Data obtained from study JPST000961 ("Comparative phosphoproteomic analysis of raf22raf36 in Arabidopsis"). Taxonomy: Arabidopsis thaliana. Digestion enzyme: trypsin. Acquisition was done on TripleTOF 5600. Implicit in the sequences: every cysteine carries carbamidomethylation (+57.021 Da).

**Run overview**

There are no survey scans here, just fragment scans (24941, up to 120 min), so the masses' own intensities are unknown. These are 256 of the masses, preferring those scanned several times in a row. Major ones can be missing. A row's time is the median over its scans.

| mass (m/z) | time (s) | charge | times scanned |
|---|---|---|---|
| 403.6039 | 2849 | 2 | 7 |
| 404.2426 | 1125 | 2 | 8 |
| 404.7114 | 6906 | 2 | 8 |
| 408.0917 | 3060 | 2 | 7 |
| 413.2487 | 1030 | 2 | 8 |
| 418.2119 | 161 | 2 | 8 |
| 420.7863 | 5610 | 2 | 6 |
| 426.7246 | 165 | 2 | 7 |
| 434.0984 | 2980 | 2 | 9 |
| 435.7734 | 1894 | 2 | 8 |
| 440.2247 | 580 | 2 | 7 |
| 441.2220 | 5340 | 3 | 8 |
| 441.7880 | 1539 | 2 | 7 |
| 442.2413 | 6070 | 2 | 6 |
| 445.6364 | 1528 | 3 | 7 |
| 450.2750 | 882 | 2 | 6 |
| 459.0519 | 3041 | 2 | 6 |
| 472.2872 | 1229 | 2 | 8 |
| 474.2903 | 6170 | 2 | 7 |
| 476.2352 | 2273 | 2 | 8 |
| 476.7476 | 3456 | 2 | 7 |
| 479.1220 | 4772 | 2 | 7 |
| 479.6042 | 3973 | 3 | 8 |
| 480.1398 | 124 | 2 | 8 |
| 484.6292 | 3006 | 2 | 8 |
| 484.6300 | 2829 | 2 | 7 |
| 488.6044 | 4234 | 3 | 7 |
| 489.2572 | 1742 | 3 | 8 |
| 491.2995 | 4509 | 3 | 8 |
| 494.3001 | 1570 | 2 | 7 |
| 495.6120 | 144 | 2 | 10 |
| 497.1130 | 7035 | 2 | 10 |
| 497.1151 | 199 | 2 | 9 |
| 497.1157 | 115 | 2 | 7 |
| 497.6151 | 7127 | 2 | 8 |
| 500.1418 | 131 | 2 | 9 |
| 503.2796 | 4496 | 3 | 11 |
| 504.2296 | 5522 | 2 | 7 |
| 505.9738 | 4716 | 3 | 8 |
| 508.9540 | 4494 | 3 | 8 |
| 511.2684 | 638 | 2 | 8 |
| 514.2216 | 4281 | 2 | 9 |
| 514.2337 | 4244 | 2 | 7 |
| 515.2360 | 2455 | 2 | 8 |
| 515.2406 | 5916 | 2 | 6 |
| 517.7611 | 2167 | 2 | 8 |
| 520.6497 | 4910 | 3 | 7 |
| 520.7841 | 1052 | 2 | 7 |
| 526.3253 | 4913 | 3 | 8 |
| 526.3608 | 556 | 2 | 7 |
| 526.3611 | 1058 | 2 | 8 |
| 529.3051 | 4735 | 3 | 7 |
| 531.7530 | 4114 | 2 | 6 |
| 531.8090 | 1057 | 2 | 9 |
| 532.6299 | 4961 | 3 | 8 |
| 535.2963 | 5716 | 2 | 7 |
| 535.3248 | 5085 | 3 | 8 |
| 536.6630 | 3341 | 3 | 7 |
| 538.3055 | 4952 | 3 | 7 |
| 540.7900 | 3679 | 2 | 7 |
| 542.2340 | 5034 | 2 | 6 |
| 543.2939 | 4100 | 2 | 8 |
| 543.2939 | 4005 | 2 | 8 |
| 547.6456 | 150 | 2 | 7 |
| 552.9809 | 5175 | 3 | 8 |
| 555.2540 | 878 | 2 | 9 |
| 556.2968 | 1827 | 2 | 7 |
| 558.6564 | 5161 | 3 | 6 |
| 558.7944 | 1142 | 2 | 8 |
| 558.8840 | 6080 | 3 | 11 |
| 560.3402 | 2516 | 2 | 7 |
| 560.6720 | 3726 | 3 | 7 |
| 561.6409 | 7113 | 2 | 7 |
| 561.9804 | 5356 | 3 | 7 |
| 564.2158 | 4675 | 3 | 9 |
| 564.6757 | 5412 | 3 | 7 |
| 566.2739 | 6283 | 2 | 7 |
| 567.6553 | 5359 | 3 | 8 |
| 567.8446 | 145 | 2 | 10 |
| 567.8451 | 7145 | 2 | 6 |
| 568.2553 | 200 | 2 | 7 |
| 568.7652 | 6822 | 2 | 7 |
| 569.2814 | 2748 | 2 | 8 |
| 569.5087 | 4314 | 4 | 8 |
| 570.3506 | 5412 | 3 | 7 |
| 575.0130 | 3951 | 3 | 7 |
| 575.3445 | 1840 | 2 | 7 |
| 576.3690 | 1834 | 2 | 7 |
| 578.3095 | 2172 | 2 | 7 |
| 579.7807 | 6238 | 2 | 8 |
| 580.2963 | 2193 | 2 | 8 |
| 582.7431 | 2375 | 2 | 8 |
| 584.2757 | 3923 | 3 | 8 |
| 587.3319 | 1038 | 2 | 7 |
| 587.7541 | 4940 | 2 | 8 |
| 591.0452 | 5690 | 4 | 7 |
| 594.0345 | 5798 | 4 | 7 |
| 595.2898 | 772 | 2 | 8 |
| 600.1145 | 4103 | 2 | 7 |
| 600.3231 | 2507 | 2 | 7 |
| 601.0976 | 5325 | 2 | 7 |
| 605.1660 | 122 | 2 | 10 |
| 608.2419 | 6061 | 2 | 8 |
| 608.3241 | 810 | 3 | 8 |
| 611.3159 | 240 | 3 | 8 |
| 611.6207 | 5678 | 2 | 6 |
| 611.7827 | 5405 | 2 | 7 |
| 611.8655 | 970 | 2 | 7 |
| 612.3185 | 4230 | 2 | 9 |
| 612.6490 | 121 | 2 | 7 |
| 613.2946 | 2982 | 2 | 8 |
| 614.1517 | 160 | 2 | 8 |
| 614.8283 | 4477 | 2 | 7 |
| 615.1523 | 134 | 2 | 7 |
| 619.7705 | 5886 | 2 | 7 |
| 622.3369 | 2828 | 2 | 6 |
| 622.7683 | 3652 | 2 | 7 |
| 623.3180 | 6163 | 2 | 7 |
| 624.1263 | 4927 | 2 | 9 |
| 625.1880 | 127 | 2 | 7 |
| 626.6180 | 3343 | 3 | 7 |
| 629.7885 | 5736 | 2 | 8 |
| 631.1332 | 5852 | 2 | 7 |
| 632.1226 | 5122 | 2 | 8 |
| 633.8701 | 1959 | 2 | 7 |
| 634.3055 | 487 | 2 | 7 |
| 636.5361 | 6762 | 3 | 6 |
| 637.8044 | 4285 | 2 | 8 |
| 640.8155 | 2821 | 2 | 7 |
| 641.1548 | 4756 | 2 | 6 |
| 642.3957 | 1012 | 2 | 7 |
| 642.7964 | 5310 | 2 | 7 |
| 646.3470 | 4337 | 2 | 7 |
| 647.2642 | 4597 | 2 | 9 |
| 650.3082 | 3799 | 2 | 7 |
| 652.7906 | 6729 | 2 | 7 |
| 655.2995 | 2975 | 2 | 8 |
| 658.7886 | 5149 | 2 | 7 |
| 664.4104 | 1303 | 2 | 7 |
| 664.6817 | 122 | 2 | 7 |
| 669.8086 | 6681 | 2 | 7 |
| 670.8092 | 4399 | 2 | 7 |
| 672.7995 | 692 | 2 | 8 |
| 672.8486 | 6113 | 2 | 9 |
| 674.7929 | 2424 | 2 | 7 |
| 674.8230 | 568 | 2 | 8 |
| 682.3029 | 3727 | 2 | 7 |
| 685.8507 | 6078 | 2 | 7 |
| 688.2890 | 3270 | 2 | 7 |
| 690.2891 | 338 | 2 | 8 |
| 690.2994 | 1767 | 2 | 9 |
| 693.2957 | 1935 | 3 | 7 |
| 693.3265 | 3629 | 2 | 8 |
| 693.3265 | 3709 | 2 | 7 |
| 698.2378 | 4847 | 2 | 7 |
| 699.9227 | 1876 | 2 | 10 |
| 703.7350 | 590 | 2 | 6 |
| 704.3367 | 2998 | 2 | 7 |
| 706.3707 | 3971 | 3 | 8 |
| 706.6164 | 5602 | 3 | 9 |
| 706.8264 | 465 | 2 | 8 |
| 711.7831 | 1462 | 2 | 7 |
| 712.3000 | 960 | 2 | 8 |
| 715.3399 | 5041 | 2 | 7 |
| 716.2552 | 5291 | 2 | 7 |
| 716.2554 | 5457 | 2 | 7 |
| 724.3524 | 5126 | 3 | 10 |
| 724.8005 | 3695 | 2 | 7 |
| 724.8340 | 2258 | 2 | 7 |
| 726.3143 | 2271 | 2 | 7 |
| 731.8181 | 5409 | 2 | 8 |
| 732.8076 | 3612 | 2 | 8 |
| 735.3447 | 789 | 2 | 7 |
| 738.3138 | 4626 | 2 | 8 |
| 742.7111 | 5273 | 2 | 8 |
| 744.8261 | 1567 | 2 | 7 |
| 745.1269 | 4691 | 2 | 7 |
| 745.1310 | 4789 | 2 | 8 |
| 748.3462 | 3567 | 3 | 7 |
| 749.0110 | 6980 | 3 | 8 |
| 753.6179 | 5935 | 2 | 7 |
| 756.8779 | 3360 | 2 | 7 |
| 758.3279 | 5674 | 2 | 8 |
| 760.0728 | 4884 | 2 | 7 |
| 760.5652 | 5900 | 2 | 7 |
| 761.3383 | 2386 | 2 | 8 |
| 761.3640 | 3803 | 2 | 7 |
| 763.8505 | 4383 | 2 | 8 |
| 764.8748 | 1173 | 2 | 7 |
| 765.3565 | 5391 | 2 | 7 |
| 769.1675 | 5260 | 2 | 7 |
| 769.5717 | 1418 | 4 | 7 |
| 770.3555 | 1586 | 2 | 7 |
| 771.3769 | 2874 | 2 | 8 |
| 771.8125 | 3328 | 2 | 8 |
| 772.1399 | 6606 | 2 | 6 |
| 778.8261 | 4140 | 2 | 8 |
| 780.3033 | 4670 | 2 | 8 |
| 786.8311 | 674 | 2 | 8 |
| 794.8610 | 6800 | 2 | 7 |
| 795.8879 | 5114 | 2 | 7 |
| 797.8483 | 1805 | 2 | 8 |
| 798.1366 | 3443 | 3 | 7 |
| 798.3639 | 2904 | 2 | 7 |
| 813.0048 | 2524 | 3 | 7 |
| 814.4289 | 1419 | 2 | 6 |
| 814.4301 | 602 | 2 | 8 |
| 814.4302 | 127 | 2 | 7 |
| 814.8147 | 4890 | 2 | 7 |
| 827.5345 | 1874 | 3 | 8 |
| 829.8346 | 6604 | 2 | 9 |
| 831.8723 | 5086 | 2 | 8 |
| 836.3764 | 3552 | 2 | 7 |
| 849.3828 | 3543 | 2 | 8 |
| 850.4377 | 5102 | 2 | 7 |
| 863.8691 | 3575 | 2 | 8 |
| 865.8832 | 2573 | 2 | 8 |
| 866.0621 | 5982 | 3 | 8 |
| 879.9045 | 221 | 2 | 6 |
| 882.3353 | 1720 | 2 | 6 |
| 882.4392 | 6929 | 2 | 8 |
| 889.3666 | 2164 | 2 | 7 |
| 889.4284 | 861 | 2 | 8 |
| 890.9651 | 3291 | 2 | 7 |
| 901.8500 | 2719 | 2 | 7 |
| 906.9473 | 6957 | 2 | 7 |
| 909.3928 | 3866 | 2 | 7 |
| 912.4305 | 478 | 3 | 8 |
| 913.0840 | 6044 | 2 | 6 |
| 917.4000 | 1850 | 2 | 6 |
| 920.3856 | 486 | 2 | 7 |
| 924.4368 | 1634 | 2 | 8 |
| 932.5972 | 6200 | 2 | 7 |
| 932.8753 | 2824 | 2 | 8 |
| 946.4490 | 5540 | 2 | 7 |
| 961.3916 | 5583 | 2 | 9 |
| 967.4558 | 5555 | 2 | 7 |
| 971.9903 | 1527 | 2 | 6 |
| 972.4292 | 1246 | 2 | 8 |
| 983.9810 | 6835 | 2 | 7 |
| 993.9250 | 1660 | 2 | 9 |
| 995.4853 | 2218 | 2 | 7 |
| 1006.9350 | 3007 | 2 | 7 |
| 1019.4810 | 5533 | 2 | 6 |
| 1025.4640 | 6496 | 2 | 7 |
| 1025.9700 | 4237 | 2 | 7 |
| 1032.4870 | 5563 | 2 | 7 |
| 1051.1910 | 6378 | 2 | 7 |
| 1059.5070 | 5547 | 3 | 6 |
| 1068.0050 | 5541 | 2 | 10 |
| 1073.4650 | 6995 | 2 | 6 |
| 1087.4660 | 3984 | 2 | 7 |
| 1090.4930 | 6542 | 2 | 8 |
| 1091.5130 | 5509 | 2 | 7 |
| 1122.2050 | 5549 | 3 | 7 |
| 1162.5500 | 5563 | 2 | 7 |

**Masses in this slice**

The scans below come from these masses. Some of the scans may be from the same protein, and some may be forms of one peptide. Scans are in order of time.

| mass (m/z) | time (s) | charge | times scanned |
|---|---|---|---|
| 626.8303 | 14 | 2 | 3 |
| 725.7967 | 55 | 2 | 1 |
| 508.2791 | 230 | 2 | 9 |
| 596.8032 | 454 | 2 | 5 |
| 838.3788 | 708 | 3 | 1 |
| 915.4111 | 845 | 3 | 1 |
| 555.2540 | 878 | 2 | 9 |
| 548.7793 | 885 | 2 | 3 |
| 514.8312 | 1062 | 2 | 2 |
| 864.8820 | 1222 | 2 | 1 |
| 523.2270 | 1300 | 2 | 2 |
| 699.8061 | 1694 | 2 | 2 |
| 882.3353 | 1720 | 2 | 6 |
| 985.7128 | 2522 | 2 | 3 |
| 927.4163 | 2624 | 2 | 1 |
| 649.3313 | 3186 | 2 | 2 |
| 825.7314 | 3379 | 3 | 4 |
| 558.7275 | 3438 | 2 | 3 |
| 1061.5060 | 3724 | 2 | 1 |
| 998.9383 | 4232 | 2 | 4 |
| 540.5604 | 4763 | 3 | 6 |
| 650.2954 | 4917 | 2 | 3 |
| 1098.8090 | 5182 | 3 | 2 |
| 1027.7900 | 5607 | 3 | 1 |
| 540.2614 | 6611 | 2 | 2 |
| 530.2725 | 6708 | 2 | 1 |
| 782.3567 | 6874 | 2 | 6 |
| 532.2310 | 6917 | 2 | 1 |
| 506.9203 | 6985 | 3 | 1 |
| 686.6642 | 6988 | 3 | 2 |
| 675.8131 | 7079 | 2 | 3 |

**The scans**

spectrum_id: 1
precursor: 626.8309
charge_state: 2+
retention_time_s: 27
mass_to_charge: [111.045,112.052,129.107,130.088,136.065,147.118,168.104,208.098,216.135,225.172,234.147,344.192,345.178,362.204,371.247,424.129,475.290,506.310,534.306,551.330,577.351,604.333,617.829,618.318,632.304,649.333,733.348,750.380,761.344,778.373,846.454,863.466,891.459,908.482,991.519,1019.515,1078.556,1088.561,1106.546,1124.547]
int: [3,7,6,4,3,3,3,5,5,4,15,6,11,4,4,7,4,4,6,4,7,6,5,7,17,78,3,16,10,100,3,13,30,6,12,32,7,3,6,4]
Proposed sequence: RLTYDEIQSK
Reliability: 0.99
Alternative assignments: none in contention
Protein: Oxygen-evolving enhancer protein 1-1, chloroplastic (PSBO1, P23321) (or a close relative)
Peak labels:
- b6, 778.373
- b5, 649.333
- b8, 1019.515
- b7, 891.459
- b5-NH3, 632.304
- a6, 750.380
- y2, 234.147
- a7, 863.466
- a8, 991.519
- y3-NH3, 345.178
- b6-NH3, 761.344
- y9-H2O, 1078.556
- precursor-NH3++, 618.318
- y5, 604.333
- b4, 534.306
- b9, 1106.546
- y3-H2O, 344.192
- precursor-H2O++, 617.829
- y2-H2O, 216.135
- y4, 475.290
- b3, 371.247
- y1-NH3, 130.088
- y3, 362.204
- a4, 506.310

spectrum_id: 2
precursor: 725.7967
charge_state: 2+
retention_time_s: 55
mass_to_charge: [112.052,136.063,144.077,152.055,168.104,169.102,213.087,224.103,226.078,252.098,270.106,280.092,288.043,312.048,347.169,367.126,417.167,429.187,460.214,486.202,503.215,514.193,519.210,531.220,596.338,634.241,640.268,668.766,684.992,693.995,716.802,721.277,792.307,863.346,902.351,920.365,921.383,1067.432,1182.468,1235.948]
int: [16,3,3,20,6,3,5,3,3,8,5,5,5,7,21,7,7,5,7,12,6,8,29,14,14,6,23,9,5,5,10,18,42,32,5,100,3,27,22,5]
Proposed sequence: NGPDFGAASDGDGDR
Reliability: 0.99
Alternative assignments: none in contention
Protein: Phosphoglucomutase, chloroplastic (PGMP, Q9SCY0)
Peak labels:
- y10, 920.365
- y8, 792.307
- y9, 863.346
- y5, 519.210
- y11, 1067.432
- y13++, 640.268
- y12, 1182.468
- y3, 347.169
- y7, 721.277
- b5, 531.220
- precursor-H2O++, 716.802
- y14++, 668.766
- b3-NH3, 252.098
- b5-NH3, 514.193
- b4-NH3, 367.126
- y6, 634.241
- internal-PD, 213.087
- internal-GPD, 270.106
- y10-H2O, 902.351
- a2, 144.077

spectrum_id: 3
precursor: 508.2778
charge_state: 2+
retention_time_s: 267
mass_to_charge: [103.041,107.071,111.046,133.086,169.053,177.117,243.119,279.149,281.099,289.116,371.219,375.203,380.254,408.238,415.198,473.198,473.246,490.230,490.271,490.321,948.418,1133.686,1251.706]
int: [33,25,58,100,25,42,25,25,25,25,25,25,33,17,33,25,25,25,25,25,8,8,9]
Proposed sequence: no peptide assigned

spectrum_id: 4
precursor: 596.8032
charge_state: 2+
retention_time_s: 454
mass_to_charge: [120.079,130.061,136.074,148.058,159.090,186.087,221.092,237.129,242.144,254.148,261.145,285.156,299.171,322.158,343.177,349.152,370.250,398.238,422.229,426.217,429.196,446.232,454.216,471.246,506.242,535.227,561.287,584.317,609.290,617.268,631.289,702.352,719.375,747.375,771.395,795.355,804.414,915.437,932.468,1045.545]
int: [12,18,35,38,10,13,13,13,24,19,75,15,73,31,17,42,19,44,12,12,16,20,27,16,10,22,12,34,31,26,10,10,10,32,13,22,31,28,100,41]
Proposed sequence: IQGVWYGQLE
Reliability: 0.50
Alternative assignments: IQGVWYGQIE 0.50
Protein: Oxygen-evolving enhancer protein 1-1, chloroplastic (PSBO1, P23321) (or a close relative)
Peak labels (top candidate):
- b8, 932.468
- y2, 261.145
- b3, 299.171
- b4, 398.238
- internal-YGQ, 349.152
- b9, 1045.545
- y1, 148.058
- immonium Y, 136.074
- b5, 584.317
- b6, 747.375
- b7, 804.414
- y5, 609.290
- b8-NH3, 915.437
- y6, 795.355
- internal-WYGQ, 535.227
- y4, 446.232
- internal-GVW, 343.177
- y4-NH3, 429.196
- internal-QGV, 285.156
- internal-QG, 186.087
- internal-YG, 221.092
- immonium W, 159.090
- internal-GVWY, 506.242

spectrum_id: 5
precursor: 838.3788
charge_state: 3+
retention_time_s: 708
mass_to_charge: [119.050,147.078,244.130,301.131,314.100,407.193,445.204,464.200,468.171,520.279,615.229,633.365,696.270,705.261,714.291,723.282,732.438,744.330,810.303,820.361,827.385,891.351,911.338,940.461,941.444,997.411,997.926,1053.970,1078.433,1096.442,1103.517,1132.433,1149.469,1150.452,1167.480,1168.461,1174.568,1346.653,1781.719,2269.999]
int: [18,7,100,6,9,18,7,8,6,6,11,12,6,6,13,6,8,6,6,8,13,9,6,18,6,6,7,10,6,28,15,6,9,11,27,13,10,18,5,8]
Proposed sequence: WNYDGSSTGQAPGEDSEVILYPQ
Reliability: 0.90
Alternative assignments: none in contention
Protein: Glutamine synthetase, chloroplastic/mitochondrial (GLN2, Q43127) (or a close relative)
Peak labels:
- y2, 244.130
- b10, 1096.442
- b11, 1167.480
- y3, 407.193
- y12, 1346.653
- y5, 633.365
- internal-PGEDSE, 615.229
- b11-NH3, 1150.452
- y10-H2O, 1174.568
- b11-H2O, 1149.469
- y6, 732.438
- b3, 464.200
- b21, 2269.999
- y1, 147.078
- b6, 723.282
- b8, 911.338
- b7, 810.303
- b10-H2O, 1078.433
- b2, 301.131
- y4, 520.279
- b6-H2O, 705.261
- b17, 1781.719

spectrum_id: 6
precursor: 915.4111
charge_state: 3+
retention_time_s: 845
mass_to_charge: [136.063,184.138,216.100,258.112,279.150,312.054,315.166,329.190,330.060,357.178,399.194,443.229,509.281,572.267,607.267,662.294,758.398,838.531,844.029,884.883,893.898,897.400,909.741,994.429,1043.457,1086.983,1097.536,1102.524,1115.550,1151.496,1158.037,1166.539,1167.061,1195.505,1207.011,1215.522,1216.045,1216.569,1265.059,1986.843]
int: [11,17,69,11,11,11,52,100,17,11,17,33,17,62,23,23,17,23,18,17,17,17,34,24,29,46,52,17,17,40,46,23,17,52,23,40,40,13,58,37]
Proposed sequence: SQVQESVSNDTM[+15.9949]VKPDSSTTPT[+79.9663]PGR
Reliability: 0.80
Alternative assignments: none in contention
Protein: Phototropin-2 (PHOT2, P93025), if the peptide is right
Peak labels:
- y3, 329.190
- b2, 216.100
- b5, 572.267
- y23++, 1265.059
- b3, 315.166
- y11-H3PO4, 1097.536
- y11, 1195.505
- y20++, 1086.983
- y22++, 1215.522
- y21++, 1151.496
- y18, 1986.843
- precursor-NH3+++, 909.741
- b4, 443.229
- y19++, 1043.457
- y22-H3PO4++, 1166.539
- y22-NH3++, 1207.011
- y5, 607.267
- y12++, 662.294
- y5-H3PO4, 509.281
- y16-NH3++, 884.883
- y21-H3PO4++, 1102.524
- internal-VQE, 357.178

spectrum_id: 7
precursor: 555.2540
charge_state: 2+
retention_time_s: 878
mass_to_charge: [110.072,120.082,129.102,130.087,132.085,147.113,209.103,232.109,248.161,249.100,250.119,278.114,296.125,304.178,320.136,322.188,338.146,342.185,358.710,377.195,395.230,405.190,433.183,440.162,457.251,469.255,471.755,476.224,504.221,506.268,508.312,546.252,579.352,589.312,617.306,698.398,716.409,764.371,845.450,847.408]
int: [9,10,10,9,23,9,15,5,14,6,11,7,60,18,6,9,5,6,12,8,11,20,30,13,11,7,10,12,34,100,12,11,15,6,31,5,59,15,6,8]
Proposed sequence: S[+79.9663]PEHALFTK
Reliability: 0.90
Alternative assignments: none in contention
Protein: TOM1-like protein 3 (TOL3, Q9LPL6)
Peak labels:
- precursor-H3PO4++, 506.268
- b3-H3PO4, 296.125
- y6, 716.409
- b5-H3PO4, 504.221
- b6-H3PO4, 617.306
- b4-H3PO4, 433.183
- b7-H3PO4, 764.371
- y5, 579.352
- internal-HA, 209.103
- y2, 248.161
- y6++, 358.710
- y4, 508.312
- precursor-H2O++, 546.252
- y3, 395.230
- y1-H2O, 129.102
- y8++, 471.755
- immonium F, 120.082
- immonium H, 110.072
- y1-NH3, 130.087
- y1, 147.113
- internal-HAL, 322.188
- internal-HALF, 469.255
- y7, 845.450
- internal-EHA-H2O, 320.136
- y6-H2O, 698.398
- internal-EHA, 338.146

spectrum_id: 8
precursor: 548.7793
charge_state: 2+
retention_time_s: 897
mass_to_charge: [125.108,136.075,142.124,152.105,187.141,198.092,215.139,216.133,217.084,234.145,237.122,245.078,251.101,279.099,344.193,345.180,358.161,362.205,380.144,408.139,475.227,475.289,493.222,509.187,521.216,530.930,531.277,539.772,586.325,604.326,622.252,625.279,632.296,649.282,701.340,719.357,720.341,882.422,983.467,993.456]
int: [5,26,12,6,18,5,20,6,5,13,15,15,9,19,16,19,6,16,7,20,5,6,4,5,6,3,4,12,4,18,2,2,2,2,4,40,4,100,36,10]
Compared with scan 1, this peptide measures about 156.10 Da lighter. Shared peaks include scan 1's y2, y3, y4 and y5. Moved by the same mass: scan 1's b3 to 215.139 (b2 here), b5 to 493.222 (b4 here).
Proposed sequence: LTYDEIQSK
Reliability: 0.99
Alternative assignments: none in contention
Protein: Oxygen-evolving enhancer protein 1-1, chloroplastic (PSBO1, P23321) (or a close relative)
Peak labels:
- y7, 882.422
- y6, 719.357
- y8, 983.467
- immonium Y, 136.075
- b2, 215.139
- internal-YDE, 408.139
- y3-NH3, 345.180
- internal-YD, 279.099
- a2, 187.141
- y5, 604.326
- y3-H2O, 344.193
- y3, 362.205
- internal-DE, 245.078
- y2, 234.145
- precursor-H2O++, 539.772
- internal-YD-CO, 251.101
- internal-TYD, 380.144
- internal-DEI, 358.161
- y4, 475.289
- y2-H2O, 216.133
- b4-H2O, 475.227
- internal-TYDE, 509.187
- b4, 493.222
- y5-H2O, 586.325
- y6-H2O, 701.340

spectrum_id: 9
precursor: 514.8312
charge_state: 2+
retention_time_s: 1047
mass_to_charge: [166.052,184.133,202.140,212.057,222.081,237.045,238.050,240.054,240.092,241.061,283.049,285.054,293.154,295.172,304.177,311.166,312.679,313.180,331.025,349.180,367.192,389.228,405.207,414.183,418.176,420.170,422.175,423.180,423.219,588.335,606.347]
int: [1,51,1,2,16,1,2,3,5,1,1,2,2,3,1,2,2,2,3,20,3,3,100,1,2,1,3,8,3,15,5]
Proposed sequence: no reliable match

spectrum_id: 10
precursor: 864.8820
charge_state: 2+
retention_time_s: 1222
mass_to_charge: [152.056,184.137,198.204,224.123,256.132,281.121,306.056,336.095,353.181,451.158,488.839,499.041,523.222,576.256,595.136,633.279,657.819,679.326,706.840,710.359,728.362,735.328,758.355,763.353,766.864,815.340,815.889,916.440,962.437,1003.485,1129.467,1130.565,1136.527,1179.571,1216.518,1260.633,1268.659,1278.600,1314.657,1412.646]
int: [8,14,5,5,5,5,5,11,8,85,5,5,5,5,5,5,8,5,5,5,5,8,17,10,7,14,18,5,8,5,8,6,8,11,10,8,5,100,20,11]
Proposed sequence: AASSPVSGAADHQVPAS[+79.9663]P
Reliability: 0.90
Alternative assignments: none in contention
Protein: 65-kDa microtubule-associated protein 1 (MAP65-1, Q9FLP0)
Peak labels:
- b14, 1278.600
- y4, 451.158
- y14-H3PO4, 1314.657
- precursor-H3PO4++, 815.889
- b17-H3PO4++, 758.355
- y7, 815.340
- y14, 1412.646
- y3-H2O, 336.095
- y12, 1216.518
- y4-H3PO4, 353.181
- y14-H3PO4++, 657.819
- y11, 1129.467
- y3-H3PO4, 256.132
- b15-H2O++, 679.326
- b9-H2O, 710.359
- b9, 728.362

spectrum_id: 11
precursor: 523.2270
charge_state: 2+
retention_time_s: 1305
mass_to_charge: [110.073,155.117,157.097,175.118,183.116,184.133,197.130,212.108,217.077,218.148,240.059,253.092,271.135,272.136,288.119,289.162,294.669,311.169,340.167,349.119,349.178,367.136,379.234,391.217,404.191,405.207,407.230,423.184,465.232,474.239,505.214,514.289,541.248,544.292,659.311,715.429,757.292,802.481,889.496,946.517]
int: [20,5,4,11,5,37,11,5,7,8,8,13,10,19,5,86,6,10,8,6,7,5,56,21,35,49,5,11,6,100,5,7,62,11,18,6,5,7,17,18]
Proposed sequence: [-17.0265]-QLS[+79.9663]IHDNR
Reliability: 0.99
Alternative assignments: none in contention
Protein: Dynamin-2A (DRP2A, Q9SE83) (or a close relative)
Peak labels:
- precursor-H3PO4++, 474.239
- y2, 289.162
- y4, 541.248
- y3, 404.191
- immonium H, 110.073
- y2-NH3, 272.136
- b6-H3PO4, 659.311
- internal-HD, 253.092
- y1, 175.118
- a2, 197.130
- b5-H3PO4, 544.292
- internal-HDN, 367.136
- b4-H3PO4, 407.230
- b4, 505.214
- b6, 757.292

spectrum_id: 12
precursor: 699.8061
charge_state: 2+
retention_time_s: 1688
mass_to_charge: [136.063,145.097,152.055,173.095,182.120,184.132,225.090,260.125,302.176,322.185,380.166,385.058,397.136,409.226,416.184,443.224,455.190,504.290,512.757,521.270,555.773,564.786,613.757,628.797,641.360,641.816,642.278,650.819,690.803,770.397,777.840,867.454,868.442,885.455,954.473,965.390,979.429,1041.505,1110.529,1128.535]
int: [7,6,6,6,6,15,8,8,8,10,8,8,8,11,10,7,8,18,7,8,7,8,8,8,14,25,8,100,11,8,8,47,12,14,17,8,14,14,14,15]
Proposed sequence: TASSSPEHLS[+79.9663]FR
Reliability: 0.65
Alternative assignments: TASSS[+79.9663]PEHLSFR 0.30
Protein: Uncharacterized protein F14P22.230 (F14P22.230, Q9M2F3)
Peak labels (top candidate):
- precursor-H3PO4++, 650.819
- y7-H3PO4, 867.454
- y4-H3PO4, 504.290
- y8-H3PO4, 954.473
- y10-H3PO4, 1128.535
- y5-H3PO4, 641.360
- b10-H3PO4, 979.429
- y9-H3PO4, 1041.505
- precursor-H2O++, 690.803
- y2, 322.185
- b5-H2O, 416.184
- b3, 260.125
- y10-H3PO4++, 564.786
- y10++, 613.757
- b7-H2O, 642.278
- y6-H3PO4, 770.397
- a2, 145.097
- b2, 173.095

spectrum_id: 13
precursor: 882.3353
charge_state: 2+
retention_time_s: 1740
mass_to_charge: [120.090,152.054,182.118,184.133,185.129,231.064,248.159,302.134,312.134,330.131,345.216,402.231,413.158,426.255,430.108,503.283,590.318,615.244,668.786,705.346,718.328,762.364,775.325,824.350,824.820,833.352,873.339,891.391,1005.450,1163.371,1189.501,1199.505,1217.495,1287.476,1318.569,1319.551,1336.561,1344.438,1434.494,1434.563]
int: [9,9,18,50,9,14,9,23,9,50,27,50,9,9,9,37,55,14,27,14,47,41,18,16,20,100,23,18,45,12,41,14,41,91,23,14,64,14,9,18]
Proposed sequence: DDVFS[+79.9663]DNEGDSTGPTK
Reliability: 0.99
Alternative assignments: none in contention
Protein: Phosphatidylinositol 3,4,5-trisphosphate 3-phosphatase and protein-tyrosine-phosphatase PTEN2A (PTEN2A, Q9LT75)
Peak labels:
- precursor-H3PO4++, 833.352
- y12, 1287.476
- y13-H3PO4, 1336.561
- y6, 590.318
- y4, 402.231
- b3, 330.131
- y14-H3PO4++, 718.328
- y10, 1005.450
- y8, 762.364
- y12-H3PO4, 1189.501
- y5, 503.283
- y3, 345.216
- y13-H3PO4++, 668.786
- precursor-H2O++, 873.339
- a3, 302.134
- y15++, 824.820
- y13, 1434.563
- y9, 891.391
- b12-H2O, 1344.438
- b2, 231.064
- y7, 705.346
- y2, 248.159

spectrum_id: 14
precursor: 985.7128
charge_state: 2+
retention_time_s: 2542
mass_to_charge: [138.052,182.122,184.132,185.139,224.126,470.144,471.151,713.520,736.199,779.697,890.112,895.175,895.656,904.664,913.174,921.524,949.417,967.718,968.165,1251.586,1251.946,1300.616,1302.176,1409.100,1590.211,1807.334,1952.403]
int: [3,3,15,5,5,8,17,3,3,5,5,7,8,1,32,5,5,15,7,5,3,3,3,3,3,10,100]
Proposed sequence: none found

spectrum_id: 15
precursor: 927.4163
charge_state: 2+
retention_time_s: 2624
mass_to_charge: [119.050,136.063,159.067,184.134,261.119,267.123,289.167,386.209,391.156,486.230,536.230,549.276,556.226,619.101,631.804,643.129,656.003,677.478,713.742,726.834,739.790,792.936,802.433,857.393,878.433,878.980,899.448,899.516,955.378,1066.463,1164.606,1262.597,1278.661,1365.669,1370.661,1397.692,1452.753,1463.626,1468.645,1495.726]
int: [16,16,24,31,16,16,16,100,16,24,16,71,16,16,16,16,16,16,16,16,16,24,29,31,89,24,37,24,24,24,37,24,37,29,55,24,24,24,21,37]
Proposed sequence: GM[+15.9949]VSSGGPVS[+79.9663]PGPVYPGGR
Reliability: 0.99
Alternative assignments: none in contention
Protein: Eukaryotic translation initiation factor isoform 4G-1 (EIF(ISO)4G1, Q93ZT6)
Peak labels:
- y4, 386.209
- precursor-H3PO4++, 878.433
- y5, 549.276
- b15-H3PO4, 1370.661
- y12-H3PO4, 1164.606
- y14-H3PO4, 1278.661
- b10-H3PO4, 857.393
- y8, 802.433
- y15-H3PO4, 1365.669
- y10, 1066.463
- y12, 1262.597
- b15, 1468.645
- y3, 289.167
- y12++, 631.804

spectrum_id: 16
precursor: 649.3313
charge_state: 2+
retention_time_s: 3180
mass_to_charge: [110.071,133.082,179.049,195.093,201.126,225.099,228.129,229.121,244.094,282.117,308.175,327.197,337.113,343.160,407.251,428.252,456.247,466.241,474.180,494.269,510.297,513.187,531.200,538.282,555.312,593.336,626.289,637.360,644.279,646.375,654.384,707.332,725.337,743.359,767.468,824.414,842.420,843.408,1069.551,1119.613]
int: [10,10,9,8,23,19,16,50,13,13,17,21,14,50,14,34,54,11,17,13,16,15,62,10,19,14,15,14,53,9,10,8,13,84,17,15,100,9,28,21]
Proposed sequence: VENIVVIGHSAC
Reliability: 0.99
Alternative assignments: none in contention
Protein: Beta carbonic anhydrase 1, chloroplastic (BCA1, P27140) (or a close relative)
Peak labels:
- y8, 842.420
- y7, 743.359
- y5, 531.200
- b4, 456.247
- y6, 644.279
- b2, 229.121
- b3, 343.160
- a4, 428.252
- y10, 1069.551
- a2, 201.126
- b11, 1119.613
- internal-HS, 225.099
- b5, 555.312
- b7, 767.468
- internal-IGH, 308.175
- y4, 474.180
- y5-H2O, 513.187
- y8-H2O, 824.414
- y3, 337.113
- b6-NH3, 637.360
- internal-EN, 244.094
- y7-H2O, 725.337
- immonium H, 110.071
- b5-NH3, 538.282
- b6, 654.384
- y1, 179.049

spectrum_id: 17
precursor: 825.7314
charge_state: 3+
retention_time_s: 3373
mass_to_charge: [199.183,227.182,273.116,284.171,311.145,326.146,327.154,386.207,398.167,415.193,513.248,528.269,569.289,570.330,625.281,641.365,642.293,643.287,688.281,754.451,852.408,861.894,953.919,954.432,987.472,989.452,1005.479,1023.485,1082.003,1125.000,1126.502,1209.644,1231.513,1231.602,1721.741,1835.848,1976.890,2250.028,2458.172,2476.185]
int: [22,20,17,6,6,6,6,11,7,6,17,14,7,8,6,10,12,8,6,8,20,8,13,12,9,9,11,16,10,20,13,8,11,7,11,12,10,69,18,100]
Proposed sequence: ILSGQAAIGSETVQTS[+79.9663]PIENDHK
Reliability: 0.75
Alternative assignments: ILSGQAAIGSETVQT[+79.9663]SPIENDHK 0.10
Protein: RNA-binding motif protein 25 (RBM25, Q8VY15)
Peak labels (top candidate):
- a2, 199.183
- y7, 852.408
- y21++, 1125.000
- y4, 513.248
- y5, 642.293
- y15, 1721.741
- y10-NH3, 1231.513
- internal-LSGQ, 386.207
- y18, 1976.890
- b7, 641.365
- b6, 570.330
- b8, 754.451
- b13-H2O, 1209.644
- y2, 284.171

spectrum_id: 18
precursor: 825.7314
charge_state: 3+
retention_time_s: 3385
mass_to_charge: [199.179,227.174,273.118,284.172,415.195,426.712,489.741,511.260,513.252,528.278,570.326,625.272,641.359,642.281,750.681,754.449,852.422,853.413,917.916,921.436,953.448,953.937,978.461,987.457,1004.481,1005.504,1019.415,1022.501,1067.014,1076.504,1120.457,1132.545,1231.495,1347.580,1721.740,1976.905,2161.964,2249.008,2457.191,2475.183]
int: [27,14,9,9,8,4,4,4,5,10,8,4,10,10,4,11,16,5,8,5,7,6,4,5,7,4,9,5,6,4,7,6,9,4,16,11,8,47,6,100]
Proposed sequence: ILSGQAAIGSETVQTS[+79.9663]PIENDHK
Reliability: 0.99
Alternative assignments: none in contention
Protein: RNA-binding motif protein 25 (RBM25, Q8VY15)
Peak labels:
- precursor, 2475.183
- y21, 2249.008
- a2, 199.179
- y15, 1721.740
- y7, 852.422
- b2, 227.174
- y18, 1976.905
- b8, 754.449
- b7, 641.359
- y5, 642.281
- y10-NH3, 1231.495
- y2, 284.172
- y8, 1019.415
- internal-SGQ, 273.118
- y20, 2161.964
- b6, 570.326
- y16++, 917.916
- y17++, 953.448
- y9, 1120.457
- y22-H3PO4++, 1132.545
- y8-H3PO4, 921.436
- y9-H3PO4, 1022.501
- y11, 1347.580
- y7++, 426.712

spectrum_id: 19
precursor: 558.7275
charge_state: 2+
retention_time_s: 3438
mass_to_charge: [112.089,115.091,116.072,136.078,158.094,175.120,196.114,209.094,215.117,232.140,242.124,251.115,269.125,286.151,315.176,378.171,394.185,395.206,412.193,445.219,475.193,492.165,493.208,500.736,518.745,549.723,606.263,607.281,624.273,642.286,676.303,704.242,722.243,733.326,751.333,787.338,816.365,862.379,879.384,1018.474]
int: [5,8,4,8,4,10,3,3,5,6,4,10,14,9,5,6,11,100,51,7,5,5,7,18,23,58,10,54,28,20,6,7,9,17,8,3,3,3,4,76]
Proposed sequence: ERGS[+79.9663]PDYGR
Reliability: 0.99
Alternative assignments: none in contention
Protein: Serine/arginine-rich splicing factor RS41 (RS41, P92966) (or a close relative)
Peak labels:
- y3, 395.206
- precursor-H2O++, 549.723
- y5, 607.281
- b4-H3PO4, 412.193
- b6-H3PO4, 624.273
- y7-H3PO4, 733.326
- b2-NH3, 269.125
- y1, 175.120
- b6, 722.243
- b2, 286.151
- immonium Y, 136.078
- b6-H2O, 704.242
- y4-NH3, 493.208
- y8-H3PO4++, 445.219
- y3-NH3, 378.171
- y2, 232.140
- y6-H3PO4, 676.303
- b4-H2O, 492.165
- a3, 315.176
- y2-NH3, 215.117
- y1-NH3, 158.094
- b7-H3PO4, 787.338

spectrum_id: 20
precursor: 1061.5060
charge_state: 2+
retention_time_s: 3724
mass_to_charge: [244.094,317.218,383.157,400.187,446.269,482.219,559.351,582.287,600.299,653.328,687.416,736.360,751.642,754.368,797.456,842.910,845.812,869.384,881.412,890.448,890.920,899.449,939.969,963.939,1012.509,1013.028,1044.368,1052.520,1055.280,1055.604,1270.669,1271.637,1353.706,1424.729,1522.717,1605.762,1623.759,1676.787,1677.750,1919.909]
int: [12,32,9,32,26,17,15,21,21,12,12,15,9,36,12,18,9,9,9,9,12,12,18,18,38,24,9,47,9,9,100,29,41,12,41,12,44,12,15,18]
Proposed sequence: DQVGVTAT[+79.9663]PETQQQIELGK
Reliability: 0.99
Alternative assignments: none in contention
Protein: Protein MAIN-LIKE 2 (At2g04865, F4IFD0)
Peak labels:
- y11, 1270.669
- precursor-H2O++, 1052.520
- y14, 1623.759
- y12-H3PO4, 1353.706
- y13, 1522.717
- precursor-H3PO4++, 1012.509
- b8-H3PO4, 754.368
- y3, 317.218
- b4, 400.187
- y4, 446.269
- b6-H2O, 582.287
- b6, 600.299
- y17++, 939.969
- b5-NH3, 482.219
- y5, 559.351
- b2, 244.094
- b7-H2O, 653.328
- y6, 687.416
- y7-H2O, 797.456
- y13-H3PO4, 1424.729
- y14-H2O, 1605.762
- b4-NH3, 383.157
- y16-H2O++, 881.412

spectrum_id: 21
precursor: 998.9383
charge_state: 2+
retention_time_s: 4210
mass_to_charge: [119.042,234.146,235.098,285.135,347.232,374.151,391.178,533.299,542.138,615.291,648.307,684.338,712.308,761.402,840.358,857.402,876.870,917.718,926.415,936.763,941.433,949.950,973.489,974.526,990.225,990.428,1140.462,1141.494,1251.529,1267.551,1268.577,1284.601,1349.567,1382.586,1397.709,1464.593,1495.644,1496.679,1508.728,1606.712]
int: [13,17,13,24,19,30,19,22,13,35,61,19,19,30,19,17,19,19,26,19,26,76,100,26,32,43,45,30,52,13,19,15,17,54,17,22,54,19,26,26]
Proposed sequence: NMQQLNQS[+79.9663]PDIDGELSK
Reliability: 0.99
Alternative assignments: none in contention
Protein: EMB2765 (AXX17_At2g35650, A0A178VV92)
Peak labels:
- y9, 973.489
- precursor-H3PO4++, 949.950
- y6, 648.307
- y12, 1382.586
- y13, 1495.644
- y11-NH3, 1251.529
- y10, 1140.462
- precursor-NH3++, 990.428
- b5, 615.291
- b3, 374.151
- y7, 761.402
- b8-H3PO4, 926.415
- y14-NH3, 1606.712
- y5, 533.299
- b12, 1464.593
- y3, 347.232
- b6-NH3, 712.308
- b7-NH3, 840.358
- b7, 857.402
- y2, 234.146
- b11, 1349.567
- y13-H3PO4, 1397.709
- y12-H3PO4, 1284.601

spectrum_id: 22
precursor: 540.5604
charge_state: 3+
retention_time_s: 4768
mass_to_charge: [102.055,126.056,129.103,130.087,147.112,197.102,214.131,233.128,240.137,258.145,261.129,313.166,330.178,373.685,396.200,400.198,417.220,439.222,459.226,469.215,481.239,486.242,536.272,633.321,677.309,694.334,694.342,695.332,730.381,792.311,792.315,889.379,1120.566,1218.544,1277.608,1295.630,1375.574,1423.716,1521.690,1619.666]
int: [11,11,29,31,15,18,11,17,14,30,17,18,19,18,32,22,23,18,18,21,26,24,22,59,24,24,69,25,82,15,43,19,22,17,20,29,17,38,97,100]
Proposed sequence: GRGES[+79.9663]RS[+79.9663]PPPYEK
Reliability: 0.99
Alternative assignments: none in contention
Protein: Serine/arginine-rich splicing factor RS41 (RS41, P92966)
Peak labels:
- precursor, 1619.666
- y6, 730.381
- y5, 633.321
- b7-H3PO4, 792.315
- y1-NH3, 130.087
- y2-H2O, 258.145
- y1-H2O, 129.103
- b4, 400.198
- y4, 536.272
- b5-H3PO4, 469.215
- b8-H3PO4, 889.379
- b6-H3PO4++, 313.166
- y3, 439.222
- b2-NH3, 197.102
- b12-H3PO4, 1375.574
- y1, 147.112
- b2, 214.131
- immonium E, 102.055

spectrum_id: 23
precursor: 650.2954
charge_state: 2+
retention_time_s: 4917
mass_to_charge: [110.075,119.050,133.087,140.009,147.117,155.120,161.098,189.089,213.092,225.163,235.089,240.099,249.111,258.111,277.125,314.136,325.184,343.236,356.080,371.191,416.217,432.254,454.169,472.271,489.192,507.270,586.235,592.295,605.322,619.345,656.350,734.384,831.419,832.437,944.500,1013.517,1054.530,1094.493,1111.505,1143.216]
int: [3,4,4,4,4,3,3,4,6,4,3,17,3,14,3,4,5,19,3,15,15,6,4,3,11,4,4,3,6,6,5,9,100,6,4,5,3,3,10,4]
Proposed sequence: TSS[+79.9663]IPDFEPVK
Reliability: 0.99
Alternative assignments: none in contention
Protein: F-box protein (DUF295) (ATFDB2, Q9SXC7)
Peak labels:
- y7, 831.419
- y3, 343.236
- b4-H3PO4, 371.191
- y7++, 416.217
- b3-H3PO4, 258.111
- y9, 1111.505
- y6, 734.384
- y5, 619.345
- y9-H3PO4, 1013.517
- y9-H3PO4++, 507.270
- y8, 944.500
- b2, 189.089
- y9-NH3, 1094.493
- b3, 356.080
- y4, 472.271

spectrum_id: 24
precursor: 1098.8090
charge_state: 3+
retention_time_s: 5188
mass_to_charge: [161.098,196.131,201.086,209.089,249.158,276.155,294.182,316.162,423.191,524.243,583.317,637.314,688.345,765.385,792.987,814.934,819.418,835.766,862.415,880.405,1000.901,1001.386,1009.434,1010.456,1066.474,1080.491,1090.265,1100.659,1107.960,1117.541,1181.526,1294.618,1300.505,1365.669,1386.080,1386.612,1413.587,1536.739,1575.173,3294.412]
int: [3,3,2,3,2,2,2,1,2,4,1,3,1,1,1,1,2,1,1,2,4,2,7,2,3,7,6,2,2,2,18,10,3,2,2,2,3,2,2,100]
Proposed sequence: IDES[+79.9663]DKTSTENIDETGNALTAEDQLTM[+15.9949]EK
Reliability: 0.35
Alternative assignments: IDESDKTS[+79.9663]TENIDETGNALTAEDQLTM[+15.9949]EK 0.30; IDESDKT[+79.9663]STENIDETGNALTAEDQLTM[+15.9949]EK 0.20; IDESDKTST[+79.9663]ENIDETGNALTAEDQLTM[+15.9949]EK 0.15
Protein: WEB family protein At5g16730, chloroplastic (At5g16730, Q9LFE4)
Peak labels (top candidate):
- precursor, 3294.412
- y10, 1181.526
- y11, 1294.618
- y8, 1009.434
- y9, 1080.491
- y4, 524.243
- b18++, 1000.901
- b12, 1413.587
- y5, 637.314
- b11, 1300.505
- y7, 880.405
- y3, 423.191
- b20++, 1107.960
- y12, 1365.669
- y14, 1536.739
- y10-CH4SO, 1117.541
- y2, 276.155
- b25++, 1386.080
- y6, 765.385

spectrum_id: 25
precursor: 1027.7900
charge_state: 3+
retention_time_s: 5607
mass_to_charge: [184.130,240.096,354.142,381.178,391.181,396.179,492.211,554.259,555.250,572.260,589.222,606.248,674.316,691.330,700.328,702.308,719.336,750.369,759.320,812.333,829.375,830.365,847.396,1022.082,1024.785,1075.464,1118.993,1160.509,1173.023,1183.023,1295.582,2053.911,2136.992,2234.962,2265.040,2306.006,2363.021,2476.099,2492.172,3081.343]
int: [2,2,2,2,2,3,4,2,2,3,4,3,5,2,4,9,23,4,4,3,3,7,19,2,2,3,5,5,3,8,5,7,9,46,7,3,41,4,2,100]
Proposed sequence: FSEQNIGAPPSYEEAVSDSRS[+79.9663]PVYSER
Reliability: 0.70
Alternative assignments: FSEQNIGAPPSYEEAVSDS[+79.9663]RSPVYSER 0.10
Protein: Clathrin interactor EPSIN 2 (EPSIN2, Q67YI9), if the peptide is right
Peak labels (top candidate):
- precursor, 3081.343
- y19, 2234.962
- y21, 2363.021
- b6, 719.336
- b8, 847.396
- b6-NH3, 702.308
- y19-H3PO4, 2136.992
- b8-NH3, 830.365
- y21-H3PO4, 2265.040
- y9, 1160.509
- y23++, 1295.582
- y6, 750.369
- y22, 2476.099
- b7-NH3, 759.320
- b4, 492.211
- b5-NH3, 589.222
- b8-H2O, 829.375
- b5, 606.248
- y20, 2306.006
- y21-H2O++, 1173.023
- y4, 554.259
- y23-H3PO4, 2492.172

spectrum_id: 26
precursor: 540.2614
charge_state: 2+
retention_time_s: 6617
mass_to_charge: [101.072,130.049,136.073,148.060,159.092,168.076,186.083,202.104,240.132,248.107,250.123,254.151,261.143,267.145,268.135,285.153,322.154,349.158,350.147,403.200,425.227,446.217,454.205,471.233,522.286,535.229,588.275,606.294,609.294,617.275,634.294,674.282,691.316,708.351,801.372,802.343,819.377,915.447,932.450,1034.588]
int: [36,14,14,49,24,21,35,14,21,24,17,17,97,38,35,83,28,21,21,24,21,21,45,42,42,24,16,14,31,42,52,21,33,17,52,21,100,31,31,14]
Proposed sequence: QGVWYGQLE
Reliability: 0.85
Alternative assignments: QGVWYGQIE 0.15
Protein: Oxygen-evolving enhancer protein 1-1, chloroplastic (PSBO1, P23321) (or a close relative)
Peak labels (top candidate):
- b7, 819.377
- y2, 261.143
- b3, 285.153
- b5, 634.294
- b7-H2O, 801.372
- y1, 148.060
- b4-NH3, 454.205
- b4, 471.233
- b5-NH3, 617.275
- b3-H2O, 267.145
- a1, 101.072
- b2, 186.083
- b6, 691.316
- y5, 609.294
- b8, 932.450
- internal-WY-CO, 322.154
- immonium W, 159.092
- internal-WYGQ, 535.229
- internal-WY, 350.147
- b7-NH3, 802.343
- b2-H2O, 168.076
- y4, 446.217
- b6-NH3, 674.282
- y1-H2O, 130.049
- immonium Y, 136.073

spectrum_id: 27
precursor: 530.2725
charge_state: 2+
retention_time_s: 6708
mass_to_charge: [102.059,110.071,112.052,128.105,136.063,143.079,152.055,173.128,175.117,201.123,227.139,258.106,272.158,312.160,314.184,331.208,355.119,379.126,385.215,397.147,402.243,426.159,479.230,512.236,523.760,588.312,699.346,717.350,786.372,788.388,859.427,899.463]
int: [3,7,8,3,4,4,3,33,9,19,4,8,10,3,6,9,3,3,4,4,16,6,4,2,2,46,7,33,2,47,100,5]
Proposed sequence: SLAAEGEAGVR
Reliability: 0.99
Alternative assignments: none in contention
Protein: Glycolate oxidase 1 (GLO1, Q9LRR9)
Peak labels:
- y9, 859.427
- y8, 788.388
- y6, 588.312
- y7, 717.350
- a2, 173.128
- b2, 201.123
- y4, 402.243
- b3, 272.158
- y3, 331.208
- y1, 175.117
- internal-AEG, 258.106
- y7-H2O, 699.346
- y3-NH3, 314.184
- internal-AA, 143.079
- y4-NH3, 385.215
- b9, 786.372

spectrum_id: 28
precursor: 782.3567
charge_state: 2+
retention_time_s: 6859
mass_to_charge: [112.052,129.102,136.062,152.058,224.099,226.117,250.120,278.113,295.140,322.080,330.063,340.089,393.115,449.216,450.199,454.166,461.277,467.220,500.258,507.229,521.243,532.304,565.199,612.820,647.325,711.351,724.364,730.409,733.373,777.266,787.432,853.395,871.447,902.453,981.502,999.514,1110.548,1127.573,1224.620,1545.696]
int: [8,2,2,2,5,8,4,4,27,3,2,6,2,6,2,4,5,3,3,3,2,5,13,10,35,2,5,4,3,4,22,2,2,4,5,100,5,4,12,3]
Proposed sequence: ATS[+79.9663]PQPDGPTAGGSLK
Reliability: 0.95
Alternative assignments: none in contention
Protein: Dynamin-2A (DRP2A, Q9SE83)
Peak labels:
- y11, 999.514
- y14-H3PO4++, 647.325
- y9, 787.432
- b5, 565.199
- y13, 1224.620
- y13++, 612.820
- internal-PQ, 226.117
- b3, 340.089
- y11-H2O, 981.502
- y6, 532.304
- y12-NH3, 1110.548
- y5, 461.277
- y12, 1127.573
- y8, 730.409
- y10, 902.453
- b7, 777.266
- b3-H2O, 322.080
- y11++, 500.258
- precursor-H3PO4++, 733.373
- b5-H3PO4, 467.220
- internal-S[+79.9663]PQ, 393.115
- y1-H2O, 129.102

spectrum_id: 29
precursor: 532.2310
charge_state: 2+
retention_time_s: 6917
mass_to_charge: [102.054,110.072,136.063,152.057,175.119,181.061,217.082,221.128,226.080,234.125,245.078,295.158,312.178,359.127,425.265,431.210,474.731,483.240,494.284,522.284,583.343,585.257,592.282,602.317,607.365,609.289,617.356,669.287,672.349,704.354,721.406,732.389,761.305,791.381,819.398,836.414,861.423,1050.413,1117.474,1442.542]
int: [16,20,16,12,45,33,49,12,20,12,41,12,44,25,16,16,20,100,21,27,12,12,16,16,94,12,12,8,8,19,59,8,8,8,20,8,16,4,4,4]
Proposed sequence: DENLS[+79.9663]LHR
Reliability: 0.99
Alternative assignments: none in contention
Protein: Uncharacterized protein F14P22.230 (F14P22.230, Q9M2F3)
Peak labels:
- precursor-H3PO4++, 483.240
- y5-H3PO4, 607.365
- y6-H3PO4, 721.406
- a2, 217.082
- y1, 175.119
- y2, 312.178
- b2, 245.078
- b3, 359.127
- y4-H3PO4, 494.284
- immonium H, 110.072
- y7++, 474.731
- y6, 819.398
- y3, 425.265
- y2-NH3, 295.158
- b7-H3PO4, 791.381

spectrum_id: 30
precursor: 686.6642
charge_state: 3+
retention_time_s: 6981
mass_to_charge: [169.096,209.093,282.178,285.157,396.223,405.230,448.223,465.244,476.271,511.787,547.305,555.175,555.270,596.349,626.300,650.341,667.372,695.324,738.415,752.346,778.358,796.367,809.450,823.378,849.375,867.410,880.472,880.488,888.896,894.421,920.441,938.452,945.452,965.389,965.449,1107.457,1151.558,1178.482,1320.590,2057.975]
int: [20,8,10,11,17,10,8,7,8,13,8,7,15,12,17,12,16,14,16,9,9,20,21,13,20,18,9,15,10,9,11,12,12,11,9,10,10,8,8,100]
Proposed sequence: PAINSIAAAAAAAATS[+79.9663]AGHADR
Reliability: 0.95
Alternative assignments: none in contention
Protein: Protein TOPLESS (TPL, Q94AI7)
Peak labels:
- precursor, 2057.975
- b9, 809.450
- y8-H3PO4, 796.367
- b2, 169.096
- y9-H3PO4, 867.410
- y6, 626.300
- b4, 396.223
- b7, 667.372
- b8, 738.415
- y5, 555.270
- b10, 880.488
- y7-H3PO4, 695.324
- y18-NH3++, 823.378
- y10-H3PO4, 938.452
- b6, 596.349
- b7-NH3, 650.341
- y20++, 945.452
- y9, 965.389
- internal-AAAA, 285.157
- b3, 282.178
- y19++, 888.896
- y11, 1107.457
- y13-H3PO4, 1151.558
- y12, 1178.482
- y14, 1320.590
- b5-H2O, 465.244

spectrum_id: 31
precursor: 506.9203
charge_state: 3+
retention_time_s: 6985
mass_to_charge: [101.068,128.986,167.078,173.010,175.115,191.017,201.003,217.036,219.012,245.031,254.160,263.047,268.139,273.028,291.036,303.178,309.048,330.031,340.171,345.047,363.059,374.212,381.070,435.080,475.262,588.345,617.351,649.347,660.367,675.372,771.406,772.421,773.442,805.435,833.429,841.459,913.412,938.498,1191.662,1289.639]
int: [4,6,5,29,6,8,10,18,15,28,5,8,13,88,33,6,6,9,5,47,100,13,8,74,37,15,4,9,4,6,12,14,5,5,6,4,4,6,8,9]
Proposed sequence: TQRPPS[+79.9663]PSLTAQR
Reliability: 0.95
Alternative assignments: none in contention
Protein: Plant UBX domain-containing protein 13 (PUX13, Q9C5G7)
Peak labels:
- y4, 475.262
- y5, 588.345
- y7, 772.421
- y3, 374.212
- b6-H3PO4, 649.347
- y11, 1289.639
- y11-H3PO4, 1191.662
- y9-H3PO4, 938.498
- y6, 675.372
- b8-H3PO4, 833.429
- y2, 303.178
- y12-H3PO4++, 660.367
- y8-H3PO4, 841.459

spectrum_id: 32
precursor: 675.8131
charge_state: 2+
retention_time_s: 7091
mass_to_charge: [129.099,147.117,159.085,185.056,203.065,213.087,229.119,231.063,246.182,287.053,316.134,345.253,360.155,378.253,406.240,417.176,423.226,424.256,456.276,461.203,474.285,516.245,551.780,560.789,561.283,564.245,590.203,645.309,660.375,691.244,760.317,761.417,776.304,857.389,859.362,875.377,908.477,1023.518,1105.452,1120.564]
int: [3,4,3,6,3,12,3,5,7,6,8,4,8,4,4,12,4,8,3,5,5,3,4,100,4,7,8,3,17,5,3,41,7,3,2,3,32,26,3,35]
Proposed sequence: DDPDFTWEVVK
Reliability: 0.90
Alternative assignments: none in contention
Protein: S-adenosylmethionine synthase 3 (METK3, Q9SJL8) (or a close relative)
Peak labels:
- y9++, 560.789
- y6, 761.417
- y9, 1120.564
- y7, 908.477
- y8, 1023.518
- y5, 660.375
- internal-TWE, 417.176
- internal-DP, 213.087
- internal-PDF, 360.155
- b5, 590.203
- y2, 246.182
- internal-FTWE, 564.245
- internal-PDFT, 461.203
- y4, 474.285
- b2, 231.063
- b6, 691.244
- y3, 345.253
- y9-H2O++, 551.780
- b9, 1105.452
- a2, 203.065
- internal-EV, 229.119
- y4-H2O, 456.276
- internal-TWEV, 516.245

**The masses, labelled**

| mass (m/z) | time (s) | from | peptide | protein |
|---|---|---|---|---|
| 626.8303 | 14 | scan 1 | RLTYDEIQSK | PSBO1 (or a close relative) |
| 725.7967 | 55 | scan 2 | NGPDFGAASDGDGDR | PGMP |
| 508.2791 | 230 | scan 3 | unknown | - |
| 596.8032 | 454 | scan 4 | IQGVWYGQLE (I or L uncertain) | PSBO1 (or a close relative) |
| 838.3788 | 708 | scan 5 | WNYDGSSTGQAPGEDSEVILYPQ | GLN2 (or a close relative) |
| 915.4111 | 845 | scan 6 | SQVQESVSNDTM[+15.9949]VKPDSSTTPT[+79.9663]PGR (uncertain) | PHOT2, if the peptide is right |
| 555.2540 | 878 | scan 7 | S[+79.9663]PEHALFTK | TOL3 |
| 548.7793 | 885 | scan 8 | LTYDEIQSK | PSBO1 (or a close relative) |
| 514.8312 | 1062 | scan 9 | unknown | - |
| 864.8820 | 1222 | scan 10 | AASSPVSGAADHQVPAS[+79.9663]P | MAP65-1 |
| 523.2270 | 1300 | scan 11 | [-17.0265]-QLS[+79.9663]IHDNR | DRP2A (or a close relative) |
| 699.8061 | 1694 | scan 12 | TASSSPEHLS[+79.9663]FR (site uncertain) | F14P22.230 |
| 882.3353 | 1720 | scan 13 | DDVFS[+79.9663]DNEGDSTGPTK | PTEN2A |
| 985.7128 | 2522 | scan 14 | unknown | - |
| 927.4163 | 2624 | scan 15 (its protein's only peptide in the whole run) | GM[+15.9949]VSSGGPVS[+79.9663]PGPVYPGGR | EIF(ISO)4G1 (rests on one peptide) |
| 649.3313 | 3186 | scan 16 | VENIVVIGHSAC | BCA1 (or a close relative) |
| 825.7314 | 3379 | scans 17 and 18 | ILSGQAAIGSETVQTS[+79.9663]PIENDHK | RBM25 |
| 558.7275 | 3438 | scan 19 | ERGS[+79.9663]PDYGR | RS41 (or a close relative) |
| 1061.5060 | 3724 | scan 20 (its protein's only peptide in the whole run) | DQVGVTAT[+79.9663]PETQQQIELGK | At2g04865 (rests on one peptide) |
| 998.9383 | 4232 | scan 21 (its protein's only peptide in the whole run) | NMQQLNQS[+79.9663]PDIDGELSK | EMB2765 (A0A178VV92) (rests on one peptide) |
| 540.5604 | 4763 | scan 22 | GRGES[+79.9663]RS[+79.9663]PPPYEK | RS41 |
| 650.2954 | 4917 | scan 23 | TSS[+79.9663]IPDFEPVK | ATFDB2 |
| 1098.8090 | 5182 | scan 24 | IDES[+79.9663]DKTSTENIDETGNALTAEDQLTM[+15.9949]EK (site uncertain) | At5g16730 |
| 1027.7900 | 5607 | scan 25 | FSEQNIGAPPSYEEAVSDSRS[+79.9663]PVYSER (uncertain) | EPSIN2, if the peptide is right |
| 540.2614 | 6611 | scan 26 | QGVWYGQLE | PSBO1 (or a close relative) |
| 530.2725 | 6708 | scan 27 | SLAAEGEAGVR | GLO1 |
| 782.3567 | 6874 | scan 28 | ATS[+79.9663]PQPDGPTAGGSLK | DRP2A |
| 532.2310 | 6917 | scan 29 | DENLS[+79.9663]LHR | F14P22.230 |
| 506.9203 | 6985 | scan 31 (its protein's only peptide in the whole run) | TQRPPS[+79.9663]PSLTAQR | PUX13 (rests on one peptide) |
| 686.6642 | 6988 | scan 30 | PAINSIAAAAAAAATS[+79.9663]AGHADR | TPL |
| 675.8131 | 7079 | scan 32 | DDPDFTWEVVK | METK3 (or a close relative) |

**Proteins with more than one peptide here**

- Scans 1, 4, 8 and 26: 4 peptides of Oxygen-evolving enhancer protein 1-1, chloroplastic (PSBO1, P23321). These scans cover residues 91-100 and 323-332 of its 332 residues. Each could also come from a close relative.
- Scans 11 and 28: 2 peptides of Dynamin-2A (DRP2A, Q9SE83). These scans cover residues 531-546 and 814-821 of its 914 residues. 1 of the peptides could also come from a close relative.
- Scans 12 and 29: 2 peptides of Uncharacterized protein F14P22.230 (F14P22.230, Q9M2F3). These scans cover residues 300-307 and 362-373 of its 816 residues.
- Scans 19 and 22: 2 peptides of Serine/arginine-rich splicing factor RS41 (RS41, P92966). These scans cover residues 199-207 and 268-280 of its 356 residues. 1 of the peptides could also come from a close relative.